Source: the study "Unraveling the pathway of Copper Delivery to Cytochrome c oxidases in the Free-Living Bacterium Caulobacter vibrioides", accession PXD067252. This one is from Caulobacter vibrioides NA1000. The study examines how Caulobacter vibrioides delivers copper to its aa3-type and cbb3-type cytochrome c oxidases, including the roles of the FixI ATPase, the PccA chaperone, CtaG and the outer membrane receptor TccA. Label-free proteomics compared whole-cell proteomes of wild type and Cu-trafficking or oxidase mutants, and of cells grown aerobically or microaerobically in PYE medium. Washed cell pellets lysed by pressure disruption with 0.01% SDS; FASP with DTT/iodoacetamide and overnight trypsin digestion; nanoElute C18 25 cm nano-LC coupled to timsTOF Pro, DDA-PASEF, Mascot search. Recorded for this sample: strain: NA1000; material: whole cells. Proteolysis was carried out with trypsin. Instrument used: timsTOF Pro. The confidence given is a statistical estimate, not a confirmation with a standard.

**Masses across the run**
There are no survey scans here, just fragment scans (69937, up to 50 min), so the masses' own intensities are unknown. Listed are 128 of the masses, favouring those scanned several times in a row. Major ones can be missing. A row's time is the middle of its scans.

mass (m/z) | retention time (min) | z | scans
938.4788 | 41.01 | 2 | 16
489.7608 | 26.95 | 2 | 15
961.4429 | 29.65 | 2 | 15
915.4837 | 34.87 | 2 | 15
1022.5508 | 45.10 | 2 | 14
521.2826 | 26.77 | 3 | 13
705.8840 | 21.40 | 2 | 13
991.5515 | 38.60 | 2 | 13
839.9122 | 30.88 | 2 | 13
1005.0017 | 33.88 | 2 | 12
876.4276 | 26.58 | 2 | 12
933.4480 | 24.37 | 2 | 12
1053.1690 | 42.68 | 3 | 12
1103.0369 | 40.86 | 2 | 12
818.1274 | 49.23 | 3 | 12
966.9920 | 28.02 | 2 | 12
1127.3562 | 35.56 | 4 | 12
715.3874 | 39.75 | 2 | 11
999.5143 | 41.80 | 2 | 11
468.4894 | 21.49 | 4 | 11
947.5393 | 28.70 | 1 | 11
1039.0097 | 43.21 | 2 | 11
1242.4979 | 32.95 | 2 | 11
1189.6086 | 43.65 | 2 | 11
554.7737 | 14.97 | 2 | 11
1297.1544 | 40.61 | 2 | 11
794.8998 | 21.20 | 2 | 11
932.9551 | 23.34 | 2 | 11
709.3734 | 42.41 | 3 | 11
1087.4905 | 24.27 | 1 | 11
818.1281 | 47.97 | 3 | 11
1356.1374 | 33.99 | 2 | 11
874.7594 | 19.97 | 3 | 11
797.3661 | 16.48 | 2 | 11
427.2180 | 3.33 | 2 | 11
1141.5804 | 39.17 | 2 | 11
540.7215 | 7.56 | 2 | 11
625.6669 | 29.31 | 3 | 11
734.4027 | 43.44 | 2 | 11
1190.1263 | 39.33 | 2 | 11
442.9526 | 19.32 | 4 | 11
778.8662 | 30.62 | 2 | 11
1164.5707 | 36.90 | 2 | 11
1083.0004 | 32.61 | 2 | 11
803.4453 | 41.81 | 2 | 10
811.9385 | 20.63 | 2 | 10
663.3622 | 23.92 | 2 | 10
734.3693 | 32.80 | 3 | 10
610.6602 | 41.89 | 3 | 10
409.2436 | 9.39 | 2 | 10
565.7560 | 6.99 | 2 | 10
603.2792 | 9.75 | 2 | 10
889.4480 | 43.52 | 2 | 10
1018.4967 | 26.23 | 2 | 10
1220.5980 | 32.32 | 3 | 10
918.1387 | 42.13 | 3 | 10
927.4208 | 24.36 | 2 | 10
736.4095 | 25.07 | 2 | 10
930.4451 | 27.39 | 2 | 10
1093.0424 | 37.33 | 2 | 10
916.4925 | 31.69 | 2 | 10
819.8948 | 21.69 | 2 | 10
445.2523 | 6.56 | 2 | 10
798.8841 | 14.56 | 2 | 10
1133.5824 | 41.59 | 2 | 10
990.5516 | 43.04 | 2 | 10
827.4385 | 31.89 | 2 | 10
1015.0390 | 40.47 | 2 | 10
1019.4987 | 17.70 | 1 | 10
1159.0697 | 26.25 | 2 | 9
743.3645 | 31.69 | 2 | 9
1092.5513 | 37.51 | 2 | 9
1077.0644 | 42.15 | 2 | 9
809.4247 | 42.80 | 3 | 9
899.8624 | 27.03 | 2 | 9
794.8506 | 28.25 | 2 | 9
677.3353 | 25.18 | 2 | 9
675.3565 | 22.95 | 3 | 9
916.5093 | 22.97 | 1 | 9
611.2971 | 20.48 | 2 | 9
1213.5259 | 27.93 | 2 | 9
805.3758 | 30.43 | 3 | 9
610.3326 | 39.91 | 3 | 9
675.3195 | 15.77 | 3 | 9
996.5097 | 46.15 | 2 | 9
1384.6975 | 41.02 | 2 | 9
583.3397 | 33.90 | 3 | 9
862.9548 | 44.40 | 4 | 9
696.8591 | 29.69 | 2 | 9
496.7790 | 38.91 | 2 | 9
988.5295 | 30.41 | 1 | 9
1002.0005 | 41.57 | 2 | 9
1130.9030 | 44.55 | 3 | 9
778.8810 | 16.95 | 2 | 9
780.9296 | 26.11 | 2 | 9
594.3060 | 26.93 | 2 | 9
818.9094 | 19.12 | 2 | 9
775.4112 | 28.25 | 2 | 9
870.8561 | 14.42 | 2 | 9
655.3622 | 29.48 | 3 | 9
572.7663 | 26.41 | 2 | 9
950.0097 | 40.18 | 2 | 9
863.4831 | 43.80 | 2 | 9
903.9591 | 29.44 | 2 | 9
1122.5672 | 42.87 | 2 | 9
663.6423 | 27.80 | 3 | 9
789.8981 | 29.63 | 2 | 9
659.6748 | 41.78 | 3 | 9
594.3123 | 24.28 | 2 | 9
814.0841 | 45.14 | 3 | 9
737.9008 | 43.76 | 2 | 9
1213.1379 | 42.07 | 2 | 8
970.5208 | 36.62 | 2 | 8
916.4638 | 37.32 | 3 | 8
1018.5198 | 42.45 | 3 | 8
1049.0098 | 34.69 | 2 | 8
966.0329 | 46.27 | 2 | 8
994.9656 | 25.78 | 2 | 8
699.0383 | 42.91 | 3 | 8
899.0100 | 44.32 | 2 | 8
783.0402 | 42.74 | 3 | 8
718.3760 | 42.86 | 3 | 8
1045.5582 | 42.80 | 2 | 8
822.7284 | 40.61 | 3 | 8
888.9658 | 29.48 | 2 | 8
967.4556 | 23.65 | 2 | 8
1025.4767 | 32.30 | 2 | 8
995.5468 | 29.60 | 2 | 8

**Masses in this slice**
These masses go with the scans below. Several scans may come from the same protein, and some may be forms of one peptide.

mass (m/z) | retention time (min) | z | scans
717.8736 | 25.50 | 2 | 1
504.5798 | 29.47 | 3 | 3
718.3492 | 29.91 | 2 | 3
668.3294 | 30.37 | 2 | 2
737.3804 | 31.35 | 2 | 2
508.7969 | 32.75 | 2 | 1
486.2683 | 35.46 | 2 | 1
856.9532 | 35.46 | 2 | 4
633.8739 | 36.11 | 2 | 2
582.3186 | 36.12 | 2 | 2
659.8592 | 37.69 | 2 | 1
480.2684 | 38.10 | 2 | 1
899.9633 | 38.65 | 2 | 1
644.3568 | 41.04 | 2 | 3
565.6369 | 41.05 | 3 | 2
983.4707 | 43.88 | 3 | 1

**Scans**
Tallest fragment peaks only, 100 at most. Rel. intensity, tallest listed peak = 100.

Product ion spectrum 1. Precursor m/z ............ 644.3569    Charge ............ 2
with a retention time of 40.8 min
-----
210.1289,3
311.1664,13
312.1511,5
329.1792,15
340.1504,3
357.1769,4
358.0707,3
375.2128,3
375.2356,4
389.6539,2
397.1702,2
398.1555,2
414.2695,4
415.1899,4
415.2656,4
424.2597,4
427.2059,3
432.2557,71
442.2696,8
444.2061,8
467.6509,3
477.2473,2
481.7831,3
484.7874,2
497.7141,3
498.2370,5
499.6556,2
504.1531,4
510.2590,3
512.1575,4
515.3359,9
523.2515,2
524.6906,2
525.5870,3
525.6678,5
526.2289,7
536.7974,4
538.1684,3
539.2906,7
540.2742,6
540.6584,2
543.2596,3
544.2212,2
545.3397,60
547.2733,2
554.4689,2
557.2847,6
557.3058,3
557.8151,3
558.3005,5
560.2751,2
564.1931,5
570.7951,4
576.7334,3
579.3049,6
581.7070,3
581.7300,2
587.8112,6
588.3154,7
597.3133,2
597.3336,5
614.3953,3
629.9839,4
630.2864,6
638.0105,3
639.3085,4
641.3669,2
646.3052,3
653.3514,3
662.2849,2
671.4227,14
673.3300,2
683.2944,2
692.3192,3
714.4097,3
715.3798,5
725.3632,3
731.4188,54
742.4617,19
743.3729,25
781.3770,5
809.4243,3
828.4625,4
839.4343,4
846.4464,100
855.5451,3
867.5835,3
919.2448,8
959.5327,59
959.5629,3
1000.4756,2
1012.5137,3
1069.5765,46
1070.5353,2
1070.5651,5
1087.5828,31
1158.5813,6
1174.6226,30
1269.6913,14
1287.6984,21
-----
Ranked matches:
- ISQLDWIGSIR (99%)
Source protein: Stomatin/prohibitin-related protein (CCNA_02619, A0A0H3CA87)
Labelled peaks:
- b3-H2O, 311.1664
- b3-NH3, 312.1511
- b3, 329.1792
- internal-QLD, 357.1769
- y3, 375.2356
- a4, 414.2695
- b4-H2O, 424.2597
- y4, 432.2557
- b4, 442.2696
- internal-SQLD, 444.2061
- b5-H2O, 539.2906
- b5-NH3, 540.2742
- y5, 545.3397
- b5, 557.2847
- y10-NH3++, 579.3049
- y10++, 587.8112
- y10++ iso1, 588.3154
- a6, 715.3798
- b6-H2O, 725.3632
- y6, 731.4188
- b6, 743.3729
- b7-NH3, 839.4343
- y7, 846.4464
- y8, 959.5327
- y9-H2O, 1069.5765
- y9-NH3, 1070.5651
- y9, 1087.5828
- y10, 1174.6226
- prec, 1287.6984

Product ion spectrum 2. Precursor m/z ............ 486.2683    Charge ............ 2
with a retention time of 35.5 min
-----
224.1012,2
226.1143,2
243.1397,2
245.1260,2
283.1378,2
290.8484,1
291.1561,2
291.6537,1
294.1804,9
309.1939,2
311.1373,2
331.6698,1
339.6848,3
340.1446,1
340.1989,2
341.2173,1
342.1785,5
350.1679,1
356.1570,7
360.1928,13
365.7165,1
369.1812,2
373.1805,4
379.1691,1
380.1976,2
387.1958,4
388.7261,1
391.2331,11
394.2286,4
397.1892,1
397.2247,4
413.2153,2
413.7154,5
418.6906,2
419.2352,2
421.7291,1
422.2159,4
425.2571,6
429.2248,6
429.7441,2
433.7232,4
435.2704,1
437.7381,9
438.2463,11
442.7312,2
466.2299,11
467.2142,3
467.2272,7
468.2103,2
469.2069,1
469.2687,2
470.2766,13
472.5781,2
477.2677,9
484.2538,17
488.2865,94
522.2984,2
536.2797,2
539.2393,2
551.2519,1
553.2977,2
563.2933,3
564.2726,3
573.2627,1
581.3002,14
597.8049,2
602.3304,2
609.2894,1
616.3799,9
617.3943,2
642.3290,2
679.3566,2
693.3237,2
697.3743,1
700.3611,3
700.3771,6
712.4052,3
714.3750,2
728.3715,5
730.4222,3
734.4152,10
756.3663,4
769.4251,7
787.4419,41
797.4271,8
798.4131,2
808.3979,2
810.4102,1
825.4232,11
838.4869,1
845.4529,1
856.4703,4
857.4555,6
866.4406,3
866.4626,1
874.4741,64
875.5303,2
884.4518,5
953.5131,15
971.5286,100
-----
Ranked matches:
- PSGNKPPFK (99%)
Source protein: Stomatin/prohibitin-related protein (CCNA_02619, A0A0H3CA87)
Labelled peaks:
- b3-H2O, 224.1012
- internal-PF, 245.1260
- b6++, 291.1561
- y2, 294.1804
- b7++, 339.6848
- internal-NKP, 340.1989
- internal-PPF, 342.1785
- b4, 356.1570
- y6++, 365.7165
- internal-SGNK, 387.1958
- y3, 391.2331
- y7++, 394.2286
- b8++, 413.2153
- y8-NH3++, 429.2248
- y8++, 437.7381
- b5-NH3, 467.2272
- y4-H2O, 470.2766
- prec-H2O++, 477.2677
- b5, 484.2538
- y4, 488.2865
- b6-H2O, 563.2933
- b6-NH3, 564.2726
- b6, 581.3002
- y5, 616.3799
- y6, 730.4222
- y7, 787.4419
- a8, 797.4271
- b8-NH3, 808.3979
- b8, 825.4232
- y8-H2O, 856.4703
- y8-NH3, 857.4555
- y8, 874.4741
- prec, 971.5286

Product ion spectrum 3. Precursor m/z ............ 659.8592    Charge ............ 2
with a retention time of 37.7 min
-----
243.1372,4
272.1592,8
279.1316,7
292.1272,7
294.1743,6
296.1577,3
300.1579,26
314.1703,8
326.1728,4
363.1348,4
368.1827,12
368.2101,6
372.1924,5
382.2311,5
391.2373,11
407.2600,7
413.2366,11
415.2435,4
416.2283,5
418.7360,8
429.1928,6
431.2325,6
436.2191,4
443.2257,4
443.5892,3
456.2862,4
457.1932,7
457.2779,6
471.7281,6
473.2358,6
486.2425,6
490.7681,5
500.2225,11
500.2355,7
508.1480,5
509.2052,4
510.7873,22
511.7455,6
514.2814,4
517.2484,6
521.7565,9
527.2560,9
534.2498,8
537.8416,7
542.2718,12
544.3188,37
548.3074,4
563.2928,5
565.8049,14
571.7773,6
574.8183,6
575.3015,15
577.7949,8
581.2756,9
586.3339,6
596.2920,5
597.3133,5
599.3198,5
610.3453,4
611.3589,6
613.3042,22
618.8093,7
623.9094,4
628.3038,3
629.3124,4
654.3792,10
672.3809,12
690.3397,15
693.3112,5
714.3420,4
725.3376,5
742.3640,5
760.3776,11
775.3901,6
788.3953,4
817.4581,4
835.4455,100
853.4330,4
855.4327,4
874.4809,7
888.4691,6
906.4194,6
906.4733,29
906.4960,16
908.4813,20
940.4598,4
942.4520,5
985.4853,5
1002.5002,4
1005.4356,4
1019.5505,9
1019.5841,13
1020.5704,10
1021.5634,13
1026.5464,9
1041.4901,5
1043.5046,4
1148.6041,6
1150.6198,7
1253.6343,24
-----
Ranked matches:
- GIELAYQHLFK (85%)
- GLELAYQHLFK (10%)
Mass alone cannot separate the I and L versions.
Source protein: TonB-dependent receptor (CCNA_01189, A0A0H3C7B9)
Labelled peaks, assuming the first:
- a3, 272.1592
- y2, 294.1743
- internal-ELA-H2O, 296.1577
- b3, 300.1579
- internal-ELA, 314.1703
- y3, 407.2600
- b4, 413.2366
- internal-AYQH, 500.2225
- internal-YQHL, 542.2718
- y4, 544.3188
- y9-H2O++, 565.8049
- y9++, 574.8183
- b10-H2O++, 577.7949
- y5, 672.3809
- b7, 775.3901
- y6, 835.4455
- y7, 906.4733
- y8, 1019.5505
- y9, 1148.6041

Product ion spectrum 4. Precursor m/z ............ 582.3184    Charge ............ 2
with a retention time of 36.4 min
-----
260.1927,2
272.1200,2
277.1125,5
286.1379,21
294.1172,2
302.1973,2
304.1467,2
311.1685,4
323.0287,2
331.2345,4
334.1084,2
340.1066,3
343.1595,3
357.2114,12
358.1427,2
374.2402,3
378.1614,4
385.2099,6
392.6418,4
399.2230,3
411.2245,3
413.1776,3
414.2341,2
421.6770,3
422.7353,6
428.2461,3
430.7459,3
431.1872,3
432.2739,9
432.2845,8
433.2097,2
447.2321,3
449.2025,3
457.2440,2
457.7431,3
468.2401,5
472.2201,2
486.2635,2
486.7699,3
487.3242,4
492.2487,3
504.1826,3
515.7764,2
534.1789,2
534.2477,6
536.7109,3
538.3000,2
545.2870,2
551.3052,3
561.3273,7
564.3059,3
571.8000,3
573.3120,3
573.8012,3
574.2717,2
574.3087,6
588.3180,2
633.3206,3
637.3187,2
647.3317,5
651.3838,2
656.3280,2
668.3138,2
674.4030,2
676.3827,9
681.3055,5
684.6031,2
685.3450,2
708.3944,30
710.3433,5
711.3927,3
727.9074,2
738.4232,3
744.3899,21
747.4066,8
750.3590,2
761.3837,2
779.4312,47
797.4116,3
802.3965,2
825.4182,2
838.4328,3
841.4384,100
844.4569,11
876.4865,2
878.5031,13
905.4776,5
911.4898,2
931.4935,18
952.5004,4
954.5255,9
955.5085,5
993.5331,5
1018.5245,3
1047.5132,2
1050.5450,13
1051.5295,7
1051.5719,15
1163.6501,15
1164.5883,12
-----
Ranked matches:
- LGDVAFETALK (99%)
Source protein: PAS-family GGDEF/EAL protein (CCNA_00692, A0A0H3C5D0)
Labelled peaks:
- y2, 260.1927
- b3, 286.1379
- y3, 331.2345
- internal-GDVA, 343.1595
- a4, 357.2114
- b4, 385.2099
- y8-H2O++, 430.7459
- y4, 432.2845
- internal-DVAF, 433.2097
- internal-AFET, 449.2025
- y5, 561.3273
- prec-H2O++, 573.3120
- prec-NH3++, 573.8012
- y6, 708.3944
- y7, 779.4312
- y8, 878.5031
- y9, 993.5331
- y10, 1050.5450

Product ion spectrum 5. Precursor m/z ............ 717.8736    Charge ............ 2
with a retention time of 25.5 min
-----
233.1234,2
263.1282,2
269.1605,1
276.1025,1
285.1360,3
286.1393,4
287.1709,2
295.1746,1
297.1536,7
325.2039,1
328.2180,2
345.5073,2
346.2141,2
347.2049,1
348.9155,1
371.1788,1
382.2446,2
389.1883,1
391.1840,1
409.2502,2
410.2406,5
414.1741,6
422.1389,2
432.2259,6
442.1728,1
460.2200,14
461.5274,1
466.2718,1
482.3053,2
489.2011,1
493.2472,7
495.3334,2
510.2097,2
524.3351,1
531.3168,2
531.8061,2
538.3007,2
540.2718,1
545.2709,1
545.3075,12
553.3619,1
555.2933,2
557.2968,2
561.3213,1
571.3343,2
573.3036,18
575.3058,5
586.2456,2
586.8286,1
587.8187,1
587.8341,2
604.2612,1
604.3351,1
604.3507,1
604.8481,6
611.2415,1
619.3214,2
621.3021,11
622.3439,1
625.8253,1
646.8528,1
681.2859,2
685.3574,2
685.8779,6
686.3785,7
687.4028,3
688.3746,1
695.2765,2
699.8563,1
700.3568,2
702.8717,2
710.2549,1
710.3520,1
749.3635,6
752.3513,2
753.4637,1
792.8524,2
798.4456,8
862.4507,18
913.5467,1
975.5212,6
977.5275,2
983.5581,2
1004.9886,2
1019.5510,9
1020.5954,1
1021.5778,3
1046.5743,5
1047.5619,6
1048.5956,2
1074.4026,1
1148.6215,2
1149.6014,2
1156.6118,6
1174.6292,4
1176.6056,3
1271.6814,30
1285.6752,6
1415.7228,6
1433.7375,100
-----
Ranked matches:
- YPQAIIQQM(ox)QAK (99%)
Source protein: Stomatin/prohibitin-related protein (CCNA_02619, A0A0H3CA87)
Labelled peaks:
- y3, 346.2141
- b3-H2O, 371.1788
- b3, 389.1883
- internal-PQAI, 410.2406
- a4, 432.2259
- b4, 460.2200
- y4, 493.2472
- a5, 545.3075
- b5-H2O, 555.2933
- b5, 573.3036
- y10++, 587.8187
- y5, 621.3021
- prec-CH4SO++, 685.8779
- b6, 686.3785
- y6, 749.3635
- y7-CH4SO, 798.4456
- y7, 862.4507
- y8, 975.5212
- y9, 1046.5743
- y10, 1174.6292
- y11, 1271.6814

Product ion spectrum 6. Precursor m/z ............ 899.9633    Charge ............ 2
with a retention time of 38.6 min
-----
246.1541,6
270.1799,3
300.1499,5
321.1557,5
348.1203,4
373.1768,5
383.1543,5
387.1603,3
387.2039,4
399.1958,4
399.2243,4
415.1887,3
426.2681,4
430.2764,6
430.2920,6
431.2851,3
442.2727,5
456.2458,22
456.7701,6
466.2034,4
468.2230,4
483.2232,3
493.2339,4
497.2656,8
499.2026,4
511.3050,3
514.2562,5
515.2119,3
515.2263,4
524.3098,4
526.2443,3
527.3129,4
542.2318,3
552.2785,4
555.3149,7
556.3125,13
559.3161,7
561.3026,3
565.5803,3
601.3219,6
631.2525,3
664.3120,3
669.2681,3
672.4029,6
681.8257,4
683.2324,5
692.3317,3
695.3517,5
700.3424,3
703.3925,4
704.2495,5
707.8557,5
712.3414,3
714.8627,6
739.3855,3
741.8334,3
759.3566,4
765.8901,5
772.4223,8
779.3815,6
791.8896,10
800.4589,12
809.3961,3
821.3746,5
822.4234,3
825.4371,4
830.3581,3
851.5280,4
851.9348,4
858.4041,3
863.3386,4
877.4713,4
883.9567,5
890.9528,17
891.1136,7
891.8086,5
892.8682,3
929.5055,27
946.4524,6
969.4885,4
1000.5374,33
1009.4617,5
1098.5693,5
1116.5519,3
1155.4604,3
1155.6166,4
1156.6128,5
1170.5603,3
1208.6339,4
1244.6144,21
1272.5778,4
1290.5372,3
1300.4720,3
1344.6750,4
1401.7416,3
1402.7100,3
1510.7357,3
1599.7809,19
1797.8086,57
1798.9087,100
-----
Ranked matches:
- VVAEGVEDAEQLEALAR (99%)
Source protein: PAS-family GGDEF/EAL protein (CCNA_00692, A0A0H3C5D0)
Labelled peaks:
- y2, 246.1541
- b3, 270.1799
- b4, 399.2243
- y4, 430.2764
- b5, 456.2458
- b6, 555.3149
- y5, 559.3161
- y6, 672.4029
- y13-NH3++, 692.3317
- y15-H2O++, 791.8896
- y7, 800.4589
- prec-H2O++, 890.9528
- y8, 929.5055
- y9, 1000.5374
- y11, 1244.6144
- prec, 1798.9087

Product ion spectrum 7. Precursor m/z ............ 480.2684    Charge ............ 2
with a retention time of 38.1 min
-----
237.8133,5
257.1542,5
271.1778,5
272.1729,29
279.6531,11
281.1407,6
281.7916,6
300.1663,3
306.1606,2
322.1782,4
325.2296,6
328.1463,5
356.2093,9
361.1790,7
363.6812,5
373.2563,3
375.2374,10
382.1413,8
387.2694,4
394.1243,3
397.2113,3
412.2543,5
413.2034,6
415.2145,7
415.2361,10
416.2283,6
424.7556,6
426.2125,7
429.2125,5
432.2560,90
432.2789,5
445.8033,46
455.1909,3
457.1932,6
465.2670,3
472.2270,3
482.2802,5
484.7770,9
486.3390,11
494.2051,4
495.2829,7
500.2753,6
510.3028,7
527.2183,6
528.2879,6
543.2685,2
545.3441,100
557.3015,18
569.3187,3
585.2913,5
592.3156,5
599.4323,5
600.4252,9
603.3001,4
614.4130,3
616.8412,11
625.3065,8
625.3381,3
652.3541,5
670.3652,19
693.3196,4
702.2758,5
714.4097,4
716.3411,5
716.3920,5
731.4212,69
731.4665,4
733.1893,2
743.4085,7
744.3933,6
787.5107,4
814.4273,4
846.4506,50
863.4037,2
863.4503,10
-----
Against scan 1, the neutral mass is about 328.18 Da lighter. The peaks in common include scan 1's y3, y4, y5, y6 and y7.
Ranked matches:
- LDWIGSIR (99%)
Source protein: Stomatin/prohibitin-related protein (CCNA_02619, A0A0H3CA87)
Labelled peaks:
- y2-NH3, 271.1778
- y3, 375.2374
- y7-NH3++, 415.2145
- y4-NH3, 415.2361
- y4, 432.2560
- b4, 528.2879
- y5, 545.3441
- y6, 731.4212
- y7, 846.4506

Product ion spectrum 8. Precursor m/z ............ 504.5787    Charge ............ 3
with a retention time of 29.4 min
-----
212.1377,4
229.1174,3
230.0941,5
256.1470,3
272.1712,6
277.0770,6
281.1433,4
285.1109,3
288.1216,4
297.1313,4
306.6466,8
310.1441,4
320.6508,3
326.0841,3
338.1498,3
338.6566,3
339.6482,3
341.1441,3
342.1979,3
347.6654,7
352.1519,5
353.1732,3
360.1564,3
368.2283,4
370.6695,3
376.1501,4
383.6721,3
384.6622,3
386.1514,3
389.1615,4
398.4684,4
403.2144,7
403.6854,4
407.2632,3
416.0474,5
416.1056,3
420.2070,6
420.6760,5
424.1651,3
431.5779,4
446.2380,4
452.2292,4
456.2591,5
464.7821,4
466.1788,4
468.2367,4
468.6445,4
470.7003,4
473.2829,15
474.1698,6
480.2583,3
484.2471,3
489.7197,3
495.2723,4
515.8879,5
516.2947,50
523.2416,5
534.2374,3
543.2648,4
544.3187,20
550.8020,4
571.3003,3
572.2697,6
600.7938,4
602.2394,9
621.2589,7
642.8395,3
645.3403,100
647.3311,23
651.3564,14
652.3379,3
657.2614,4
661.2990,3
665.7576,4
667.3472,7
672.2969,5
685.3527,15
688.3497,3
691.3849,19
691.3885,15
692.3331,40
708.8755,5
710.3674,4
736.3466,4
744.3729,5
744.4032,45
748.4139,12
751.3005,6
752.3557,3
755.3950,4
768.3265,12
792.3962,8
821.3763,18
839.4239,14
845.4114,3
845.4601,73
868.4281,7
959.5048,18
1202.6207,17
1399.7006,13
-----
Ranked matches:
- HKPC(cam)NMVELMPR (99%)
Source protein: Molybdenum cofactor biosynthesis protein B (moaB, A0A0H3C3L0)
Labelled peaks:
- y2, 272.1712
- b5-H2O++, 310.1441
- internal-MVE, 360.1564
- b6-NH3++, 376.1501
- b6++, 384.6622
- y3, 403.2144
- b8-H2O++, 489.7197
- y4, 516.2947
- b4, 523.2416
- internal-PC(cam)NMV, 602.2394
- y5, 645.3403
- y6, 744.4032
- b6-NH3, 751.3005
- b6, 768.3265

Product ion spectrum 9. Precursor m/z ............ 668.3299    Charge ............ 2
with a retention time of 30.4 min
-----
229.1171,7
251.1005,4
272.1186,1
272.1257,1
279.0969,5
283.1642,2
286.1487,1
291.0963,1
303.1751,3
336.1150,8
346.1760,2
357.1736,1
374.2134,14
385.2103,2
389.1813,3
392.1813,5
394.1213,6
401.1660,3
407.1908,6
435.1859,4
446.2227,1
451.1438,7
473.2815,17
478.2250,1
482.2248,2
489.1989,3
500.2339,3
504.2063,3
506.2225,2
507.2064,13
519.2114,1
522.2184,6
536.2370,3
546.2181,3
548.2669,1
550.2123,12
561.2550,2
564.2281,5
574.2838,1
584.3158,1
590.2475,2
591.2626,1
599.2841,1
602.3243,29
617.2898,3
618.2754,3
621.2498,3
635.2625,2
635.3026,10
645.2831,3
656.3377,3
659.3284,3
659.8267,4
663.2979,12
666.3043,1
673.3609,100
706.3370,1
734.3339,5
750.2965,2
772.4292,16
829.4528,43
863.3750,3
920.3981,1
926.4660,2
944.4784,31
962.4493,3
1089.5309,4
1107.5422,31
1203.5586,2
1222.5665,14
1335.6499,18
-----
Ranked matches:
- YLPVTDESGAQR (90%)
Source protein: PAS-family GGDEF/EAL protein (CCNA_00692, A0A0H3C5D0)
Labelled peaks:
- y2-NH3, 286.1487
- y2, 303.1751
- b3, 374.2134
- b4, 473.2815
- prec-H2O++, 659.3284
- prec-NH3++, 659.8267
- y8, 863.3750
- b9, 962.4493
- prec, 1335.6499

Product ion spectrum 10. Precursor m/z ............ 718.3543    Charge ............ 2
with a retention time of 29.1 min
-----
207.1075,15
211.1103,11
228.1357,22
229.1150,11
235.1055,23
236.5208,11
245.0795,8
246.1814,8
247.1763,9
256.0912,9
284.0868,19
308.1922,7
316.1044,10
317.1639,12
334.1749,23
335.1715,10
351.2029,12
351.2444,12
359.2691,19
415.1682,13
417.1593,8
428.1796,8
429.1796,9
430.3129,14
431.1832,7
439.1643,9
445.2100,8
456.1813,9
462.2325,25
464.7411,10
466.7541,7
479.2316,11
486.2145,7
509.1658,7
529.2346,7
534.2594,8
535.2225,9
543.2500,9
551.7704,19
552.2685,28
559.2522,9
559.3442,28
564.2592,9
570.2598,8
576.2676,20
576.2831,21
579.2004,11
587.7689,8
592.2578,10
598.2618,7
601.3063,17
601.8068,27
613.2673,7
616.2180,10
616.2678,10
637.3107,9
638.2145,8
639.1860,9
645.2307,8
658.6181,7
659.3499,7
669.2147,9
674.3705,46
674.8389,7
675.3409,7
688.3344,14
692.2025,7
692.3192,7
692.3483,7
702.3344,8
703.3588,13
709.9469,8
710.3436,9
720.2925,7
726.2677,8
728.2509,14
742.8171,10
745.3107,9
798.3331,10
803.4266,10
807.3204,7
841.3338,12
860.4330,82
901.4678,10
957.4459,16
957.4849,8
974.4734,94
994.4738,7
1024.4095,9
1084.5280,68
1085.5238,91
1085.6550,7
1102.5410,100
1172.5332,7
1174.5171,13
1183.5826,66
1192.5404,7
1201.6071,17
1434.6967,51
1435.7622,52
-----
Ranked matches:
- SFVQNGEDEAIVK (99%)
Source protein: PAS-family GGDEF/EAL protein (CCNA_00692, A0A0H3C5D0)
Labelled peaks:
- internal-VQ, 228.1357
- b2, 235.1055
- y2, 246.1814
- b3, 334.1749
- y3, 359.2691
- b4-NH3, 445.2100
- b4, 462.2325
- y9-NH3++, 479.2316
- y10-NH3++, 543.2500
- y10++, 551.7704
- b5-NH3, 559.2522
- y5, 559.3442
- b5, 576.2831
- y11++, 601.3063
- b6-NH3, 616.2678
- y6, 674.3705
- y12++, 674.8389
- y12++ iso1, 675.3409
- b7-NH3, 745.3107
- y7, 803.4266
- y8, 860.4330
- y9-NH3, 957.4459
- y9, 974.4734
- y10-H2O, 1084.5280
- y10-NH3, 1085.5238
- y10, 1102.5410
- b11-H2O, 1172.5332
- y11-H2O, 1183.5826
- y11, 1201.6071

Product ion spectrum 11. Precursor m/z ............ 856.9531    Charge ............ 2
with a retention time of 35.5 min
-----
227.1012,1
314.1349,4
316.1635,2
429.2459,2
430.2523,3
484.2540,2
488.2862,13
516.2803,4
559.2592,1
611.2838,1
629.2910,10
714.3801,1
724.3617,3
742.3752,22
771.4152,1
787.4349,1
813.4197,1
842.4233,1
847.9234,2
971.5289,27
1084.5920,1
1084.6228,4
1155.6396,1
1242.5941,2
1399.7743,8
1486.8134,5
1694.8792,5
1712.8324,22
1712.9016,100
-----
Ranked matches:
- PESPFAIPSGNKPPFK (90%)
Source protein: Stomatin/prohibitin-related protein (CCNA_02619, A0A0H3CA87)
Labelled peaks:
- b2, 227.1012
- b3, 314.1349
- internal-PFA, 316.1635
- internal-PFAI, 429.2459
- internal-PSGNK, 484.2540
- y4, 488.2862
- b6-H2O, 611.2838
- b6, 629.2910
- a7, 714.3801
- b7-H2O, 724.3617
- b7, 742.3752
- y7, 787.4349
- y9, 971.5289
- y10, 1084.6228
- y11, 1155.6396
- y13, 1399.7743
- y14, 1486.8134
- prec, 1712.9016

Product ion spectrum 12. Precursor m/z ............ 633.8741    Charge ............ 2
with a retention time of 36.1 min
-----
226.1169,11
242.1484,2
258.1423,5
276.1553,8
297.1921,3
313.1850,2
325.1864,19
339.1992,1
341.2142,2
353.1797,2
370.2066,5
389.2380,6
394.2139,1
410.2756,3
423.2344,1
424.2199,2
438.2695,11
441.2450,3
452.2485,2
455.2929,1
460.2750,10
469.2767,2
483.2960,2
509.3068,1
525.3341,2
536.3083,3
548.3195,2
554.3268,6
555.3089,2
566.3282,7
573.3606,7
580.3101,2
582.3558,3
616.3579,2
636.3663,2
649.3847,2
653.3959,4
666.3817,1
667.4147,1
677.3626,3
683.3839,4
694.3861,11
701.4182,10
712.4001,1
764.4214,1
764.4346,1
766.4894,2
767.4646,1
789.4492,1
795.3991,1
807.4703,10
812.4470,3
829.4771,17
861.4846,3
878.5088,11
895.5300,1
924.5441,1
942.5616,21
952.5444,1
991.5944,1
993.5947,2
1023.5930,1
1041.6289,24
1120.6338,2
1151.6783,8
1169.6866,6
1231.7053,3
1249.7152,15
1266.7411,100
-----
Ranked matches:
- PQVLQQLAIEK (99%)
Source protein: Stomatin/prohibitin-related protein (CCNA_02619, A0A0H3CA87)
Labelled peaks:
- b2, 226.1169
- internal-LQ, 242.1484
- y2-H2O, 258.1423
- y2, 276.1553
- a3, 297.1921
- internal-QLA, 313.1850
- b3, 325.1864
- internal-LQQ, 370.2066
- y3, 389.2380
- a4, 410.2756
- b4, 438.2695
- internal-QQLA, 441.2450
- y4, 460.2750
- internal-QVLQ, 469.2767
- b5-H2O, 548.3195
- b5, 566.3282
- y5, 573.3606
- b6-NH3, 677.3626
- b6, 694.3861
- y6, 701.4182
- b7, 807.4703
- y7-NH3, 812.4470
- y7, 829.4771
- b8-NH3, 861.4846
- b8, 878.5088
- y8-H2O, 924.5441
- y8, 942.5616
- b9, 991.5944
- y9, 1041.6289
- b10, 1120.6338
- y10-H2O, 1151.6783
- y10, 1169.6866
- prec, 1266.7411

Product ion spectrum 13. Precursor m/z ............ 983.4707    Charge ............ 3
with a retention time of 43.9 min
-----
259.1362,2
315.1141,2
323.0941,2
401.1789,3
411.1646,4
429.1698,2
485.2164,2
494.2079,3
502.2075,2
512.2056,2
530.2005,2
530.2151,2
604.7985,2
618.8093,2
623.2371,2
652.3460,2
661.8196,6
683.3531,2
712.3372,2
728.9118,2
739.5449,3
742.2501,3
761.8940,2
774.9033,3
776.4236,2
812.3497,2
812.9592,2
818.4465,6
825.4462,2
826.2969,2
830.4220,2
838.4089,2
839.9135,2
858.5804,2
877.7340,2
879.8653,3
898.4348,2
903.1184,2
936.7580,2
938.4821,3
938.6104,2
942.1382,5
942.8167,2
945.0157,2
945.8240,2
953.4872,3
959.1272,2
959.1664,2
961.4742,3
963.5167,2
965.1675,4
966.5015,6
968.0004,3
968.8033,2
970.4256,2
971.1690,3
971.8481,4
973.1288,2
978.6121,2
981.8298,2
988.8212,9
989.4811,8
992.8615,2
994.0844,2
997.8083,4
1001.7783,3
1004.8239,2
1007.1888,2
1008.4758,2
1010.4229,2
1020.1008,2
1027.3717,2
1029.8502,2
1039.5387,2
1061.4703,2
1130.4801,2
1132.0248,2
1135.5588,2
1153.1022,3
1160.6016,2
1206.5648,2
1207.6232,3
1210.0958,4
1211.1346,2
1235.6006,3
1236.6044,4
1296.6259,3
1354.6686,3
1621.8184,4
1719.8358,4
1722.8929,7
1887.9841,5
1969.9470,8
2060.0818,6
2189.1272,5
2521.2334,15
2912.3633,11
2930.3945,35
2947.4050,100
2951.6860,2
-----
Ranked matches:
- ENNATDDETALQFDAERPLSWGLLSR (60%)
Source protein: TonB-dependent receptor (CCNA_01189, A0A0H3C7B9), if the peptide is right
Labelled peaks:
- b4-H2O, 411.1646
- b4, 429.1698
- b5-H2O, 512.2056
- b5, 530.2151
- b7-H2O, 742.2501
- y7, 818.4465
- y21++, 1210.0958
- y16, 1887.9841
- y18, 2060.0818
- y19, 2189.1272

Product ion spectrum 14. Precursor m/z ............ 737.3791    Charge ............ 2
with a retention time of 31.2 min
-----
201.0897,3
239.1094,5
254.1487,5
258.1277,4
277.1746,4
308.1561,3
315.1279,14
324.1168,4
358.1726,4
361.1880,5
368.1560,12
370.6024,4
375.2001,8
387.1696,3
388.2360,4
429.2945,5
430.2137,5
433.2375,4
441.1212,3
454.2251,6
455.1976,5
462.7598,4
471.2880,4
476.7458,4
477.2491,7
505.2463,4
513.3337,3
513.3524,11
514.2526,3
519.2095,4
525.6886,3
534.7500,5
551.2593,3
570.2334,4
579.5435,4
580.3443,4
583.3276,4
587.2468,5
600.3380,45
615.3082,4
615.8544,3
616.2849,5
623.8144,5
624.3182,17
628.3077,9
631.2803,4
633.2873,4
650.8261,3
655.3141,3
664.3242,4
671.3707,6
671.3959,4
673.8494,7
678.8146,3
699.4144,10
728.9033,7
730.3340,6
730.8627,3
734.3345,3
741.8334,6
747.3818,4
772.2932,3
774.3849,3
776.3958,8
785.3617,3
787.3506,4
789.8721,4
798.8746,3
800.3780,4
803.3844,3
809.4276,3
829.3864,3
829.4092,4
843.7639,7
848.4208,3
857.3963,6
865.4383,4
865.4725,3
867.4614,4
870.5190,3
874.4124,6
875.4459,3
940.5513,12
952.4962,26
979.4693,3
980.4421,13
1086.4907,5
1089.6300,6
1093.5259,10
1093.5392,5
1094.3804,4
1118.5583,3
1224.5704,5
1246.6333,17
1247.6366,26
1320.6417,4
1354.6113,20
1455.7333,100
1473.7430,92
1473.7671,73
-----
Ranked matches:
- QVFFSGHAPDLQK (99%)
Source protein: PAS-family GGDEF/EAL protein (CCNA_00692, A0A0H3C5D0)
Labelled peaks:
- b3-NH3, 358.1726
- b3, 375.2001
- y8++, 433.2375
- y9++, 476.7458
- b4-NH3, 505.2463
- b10-H2O++, 534.7500
- y5, 600.3380
- y11-NH3++, 615.3082
- y11++, 623.8144
- b12-H2O++, 655.3141
- b12++, 664.3242
- y6, 671.3707
- b7-H2O, 785.3617
- b7, 803.3844
- y8-NH3, 848.4208
- b8-NH3, 857.3963
- y8, 865.4383
- b8, 874.4124
- y9, 952.4962
- b10, 1086.4907
- y11, 1246.6333
- y11 iso1, 1247.6366
- prec, 1473.7430
Another precursor seems to contribute: ENAAFAGLADKPIR [z=2] - b3 315.1279, y4 513.3524, y6 699.4144, y9 940.5513

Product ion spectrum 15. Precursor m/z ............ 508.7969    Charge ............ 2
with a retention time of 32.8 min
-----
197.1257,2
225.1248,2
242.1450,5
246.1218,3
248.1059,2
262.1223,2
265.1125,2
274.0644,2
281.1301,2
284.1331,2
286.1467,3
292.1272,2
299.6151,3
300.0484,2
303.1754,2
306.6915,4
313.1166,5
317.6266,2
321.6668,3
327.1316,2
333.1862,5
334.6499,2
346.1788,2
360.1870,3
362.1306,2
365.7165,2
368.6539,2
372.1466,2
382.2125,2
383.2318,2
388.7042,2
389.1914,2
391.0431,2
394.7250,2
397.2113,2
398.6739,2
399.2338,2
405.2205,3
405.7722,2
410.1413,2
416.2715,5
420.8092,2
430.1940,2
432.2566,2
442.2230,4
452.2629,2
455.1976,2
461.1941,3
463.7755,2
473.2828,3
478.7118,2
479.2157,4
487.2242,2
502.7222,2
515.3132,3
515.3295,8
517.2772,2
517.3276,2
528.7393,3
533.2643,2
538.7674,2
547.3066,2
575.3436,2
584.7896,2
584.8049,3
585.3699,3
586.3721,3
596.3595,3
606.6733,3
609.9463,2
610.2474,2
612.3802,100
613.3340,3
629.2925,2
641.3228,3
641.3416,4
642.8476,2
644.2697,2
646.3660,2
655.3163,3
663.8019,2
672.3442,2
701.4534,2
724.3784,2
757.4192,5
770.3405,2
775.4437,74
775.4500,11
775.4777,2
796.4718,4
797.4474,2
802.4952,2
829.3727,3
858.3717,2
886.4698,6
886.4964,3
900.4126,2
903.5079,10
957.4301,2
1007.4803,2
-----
Ranked matches:
- IQYPVIQR (98%)
Source protein: Stomatin/prohibitin-related protein (CCNA_02619, A0A0H3CA87)
Labelled peaks:
- b2-NH3, 225.1248
- y2-NH3, 286.1467
- internal-QY, 292.1272
- y2, 303.1754
- y5++, 306.6915
- y3-NH3, 399.2338
- b3, 405.2205
- y7++, 452.2629
- y4, 515.3295
- y5, 612.3802
- y6, 775.4437
- y7-NH3, 886.4698
- y7, 903.5079

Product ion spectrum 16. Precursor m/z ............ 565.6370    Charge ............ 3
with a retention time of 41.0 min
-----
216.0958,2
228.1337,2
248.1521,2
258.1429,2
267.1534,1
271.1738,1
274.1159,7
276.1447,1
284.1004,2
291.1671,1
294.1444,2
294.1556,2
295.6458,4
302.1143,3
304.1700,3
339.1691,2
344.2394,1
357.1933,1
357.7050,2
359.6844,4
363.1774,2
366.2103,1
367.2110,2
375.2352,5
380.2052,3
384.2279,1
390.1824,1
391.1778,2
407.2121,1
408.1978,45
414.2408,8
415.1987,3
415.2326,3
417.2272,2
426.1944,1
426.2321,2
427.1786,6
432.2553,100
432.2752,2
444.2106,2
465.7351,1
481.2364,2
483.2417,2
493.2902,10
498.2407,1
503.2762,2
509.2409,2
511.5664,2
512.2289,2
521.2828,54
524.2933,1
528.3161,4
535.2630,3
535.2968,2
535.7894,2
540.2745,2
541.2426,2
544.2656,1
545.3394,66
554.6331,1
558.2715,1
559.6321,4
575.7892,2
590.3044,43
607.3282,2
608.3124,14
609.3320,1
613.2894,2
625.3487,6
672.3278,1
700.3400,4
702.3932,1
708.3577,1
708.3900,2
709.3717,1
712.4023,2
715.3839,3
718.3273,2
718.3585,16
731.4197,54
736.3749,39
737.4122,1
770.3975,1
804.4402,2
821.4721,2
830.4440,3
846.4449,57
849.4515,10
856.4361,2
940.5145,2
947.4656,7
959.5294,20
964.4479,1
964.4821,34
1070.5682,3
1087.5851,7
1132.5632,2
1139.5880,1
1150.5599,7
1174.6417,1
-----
Against scan 1, this peptide measures about 407.19 Da heavier. Shared peaks include scan 1's y3, y4, y5, y6, y7, y8 and y9. Shifted by that mass: scan 1's b3 to 736.3749 (b7 here), b4 to 849.4515 (b8 here), b5 to 964.4821 (b9 here), b6 to 1150.5599 (b10 here).
Ranked matches:
- HGVNISQLDWIGSIR (99%)
Source protein: Stomatin/prohibitin-related protein (CCNA_02619, A0A0H3CA87)
Labelled peaks:
- internal-SQ, 216.0958
- internal-NI, 228.1337
- internal-IGS, 258.1429
- y2-NH3, 271.1738
- internal-DW-CO, 274.1159
- b3-H2O, 276.1447
- b3, 294.1556
- internal-DW, 302.1143
- internal-WIG, 357.1933
- b7-H2O++, 359.6844
- y6++, 366.2103
- y3, 375.2352
- a4, 380.2052
- b4-H2O, 390.1824
- b4, 408.1978
- y4-H2O, 414.2408
- internal-LDW, 415.1987
- y4-NH3, 415.2326
- y4, 432.2553
- internal-SQLD, 444.2106
- a5, 493.2902
- b5-H2O, 503.2762
- b5, 521.2828
- y5-NH3, 528.3161
- y9-H2O++, 535.2968
- y9-NH3++, 535.7894
- y5, 545.3394
- prec-H2O+++, 559.6321
- b10++, 575.7892
- b6-H2O, 590.3044
- b6, 608.3124
- b7-H2O, 718.3585
- y6, 731.4197
- b7, 736.3749
- y7, 846.4449
- b8, 849.4515
- b9-NH3, 947.4656
- y8, 959.5294
- b9, 964.4821
- y9-NH3, 1070.5682
- y9, 1087.5851
- b10-H2O, 1132.5632
- b10, 1150.5599

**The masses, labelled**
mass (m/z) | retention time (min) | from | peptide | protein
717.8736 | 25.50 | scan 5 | YPQAIIQQM(ox)QAK | Stomatin/prohibitin-related protein (A0A0H3CA87)
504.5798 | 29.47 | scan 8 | HKPC(cam)NMVELMPR | moaB
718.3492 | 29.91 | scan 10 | SFVQNGEDEAIVK | PAS-family GGDEF/EAL protein (A0A0H3C5D0)
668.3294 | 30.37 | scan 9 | YLPVTDESGAQR | PAS-family GGDEF/EAL protein (A0A0H3C5D0)
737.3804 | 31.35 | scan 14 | QVFFSGHAPDLQK | PAS-family GGDEF/EAL protein (A0A0H3C5D0)
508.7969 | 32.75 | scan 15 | IQYPVIQR | Stomatin/prohibitin-related protein (A0A0H3CA87)
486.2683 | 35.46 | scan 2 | PSGNKPPFK | Stomatin/prohibitin-related protein (A0A0H3CA87)
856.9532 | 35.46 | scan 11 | PESPFAIPSGNKPPFK | Stomatin/prohibitin-related protein (A0A0H3CA87)
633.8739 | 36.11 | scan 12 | PQVLQQLAIEK | Stomatin/prohibitin-related protein (A0A0H3CA87)
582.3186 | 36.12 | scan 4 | LGDVAFETALK | PAS-family GGDEF/EAL protein (A0A0H3C5D0)
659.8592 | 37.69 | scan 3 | GIELAYQHLFK | TonB-dependent receptor (A0A0H3C7B9)
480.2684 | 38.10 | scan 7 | LDWIGSIR | Stomatin/prohibitin-related protein (A0A0H3CA87)
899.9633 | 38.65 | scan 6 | VVAEGVEDAEQLEALAR | PAS-family GGDEF/EAL protein (A0A0H3C5D0)
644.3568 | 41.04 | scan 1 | ISQLDWIGSIR | Stomatin/prohibitin-related protein (A0A0H3CA87)
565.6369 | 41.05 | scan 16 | HGVNISQLDWIGSIR | Stomatin/prohibitin-related protein (A0A0H3CA87)
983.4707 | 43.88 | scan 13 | ENNATDDETALQFDAERPLSWGLLSR (uncertain) | TonB-dependent receptor (A0A0H3C7B9), if the peptide is right

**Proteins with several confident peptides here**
- Scans 1, 2, 5, 7, 11, 12, 15 and 16: 8 peptides of Stomatin/prohibitin-related protein (CCNA_02619, A0A0H3CA87). These scans cover residues 2-17, 88-95, 200-226 and 272-282 of its 301 residues.
- Scans 4, 6, 9, 10 and 14: 5 peptides of PAS-family GGDEF/EAL protein (CCNA_00692, A0A0H3C5D0). These scans cover residues 98-109, 171-183, 508-518, 624-636 and 649-665 of its 694 residues.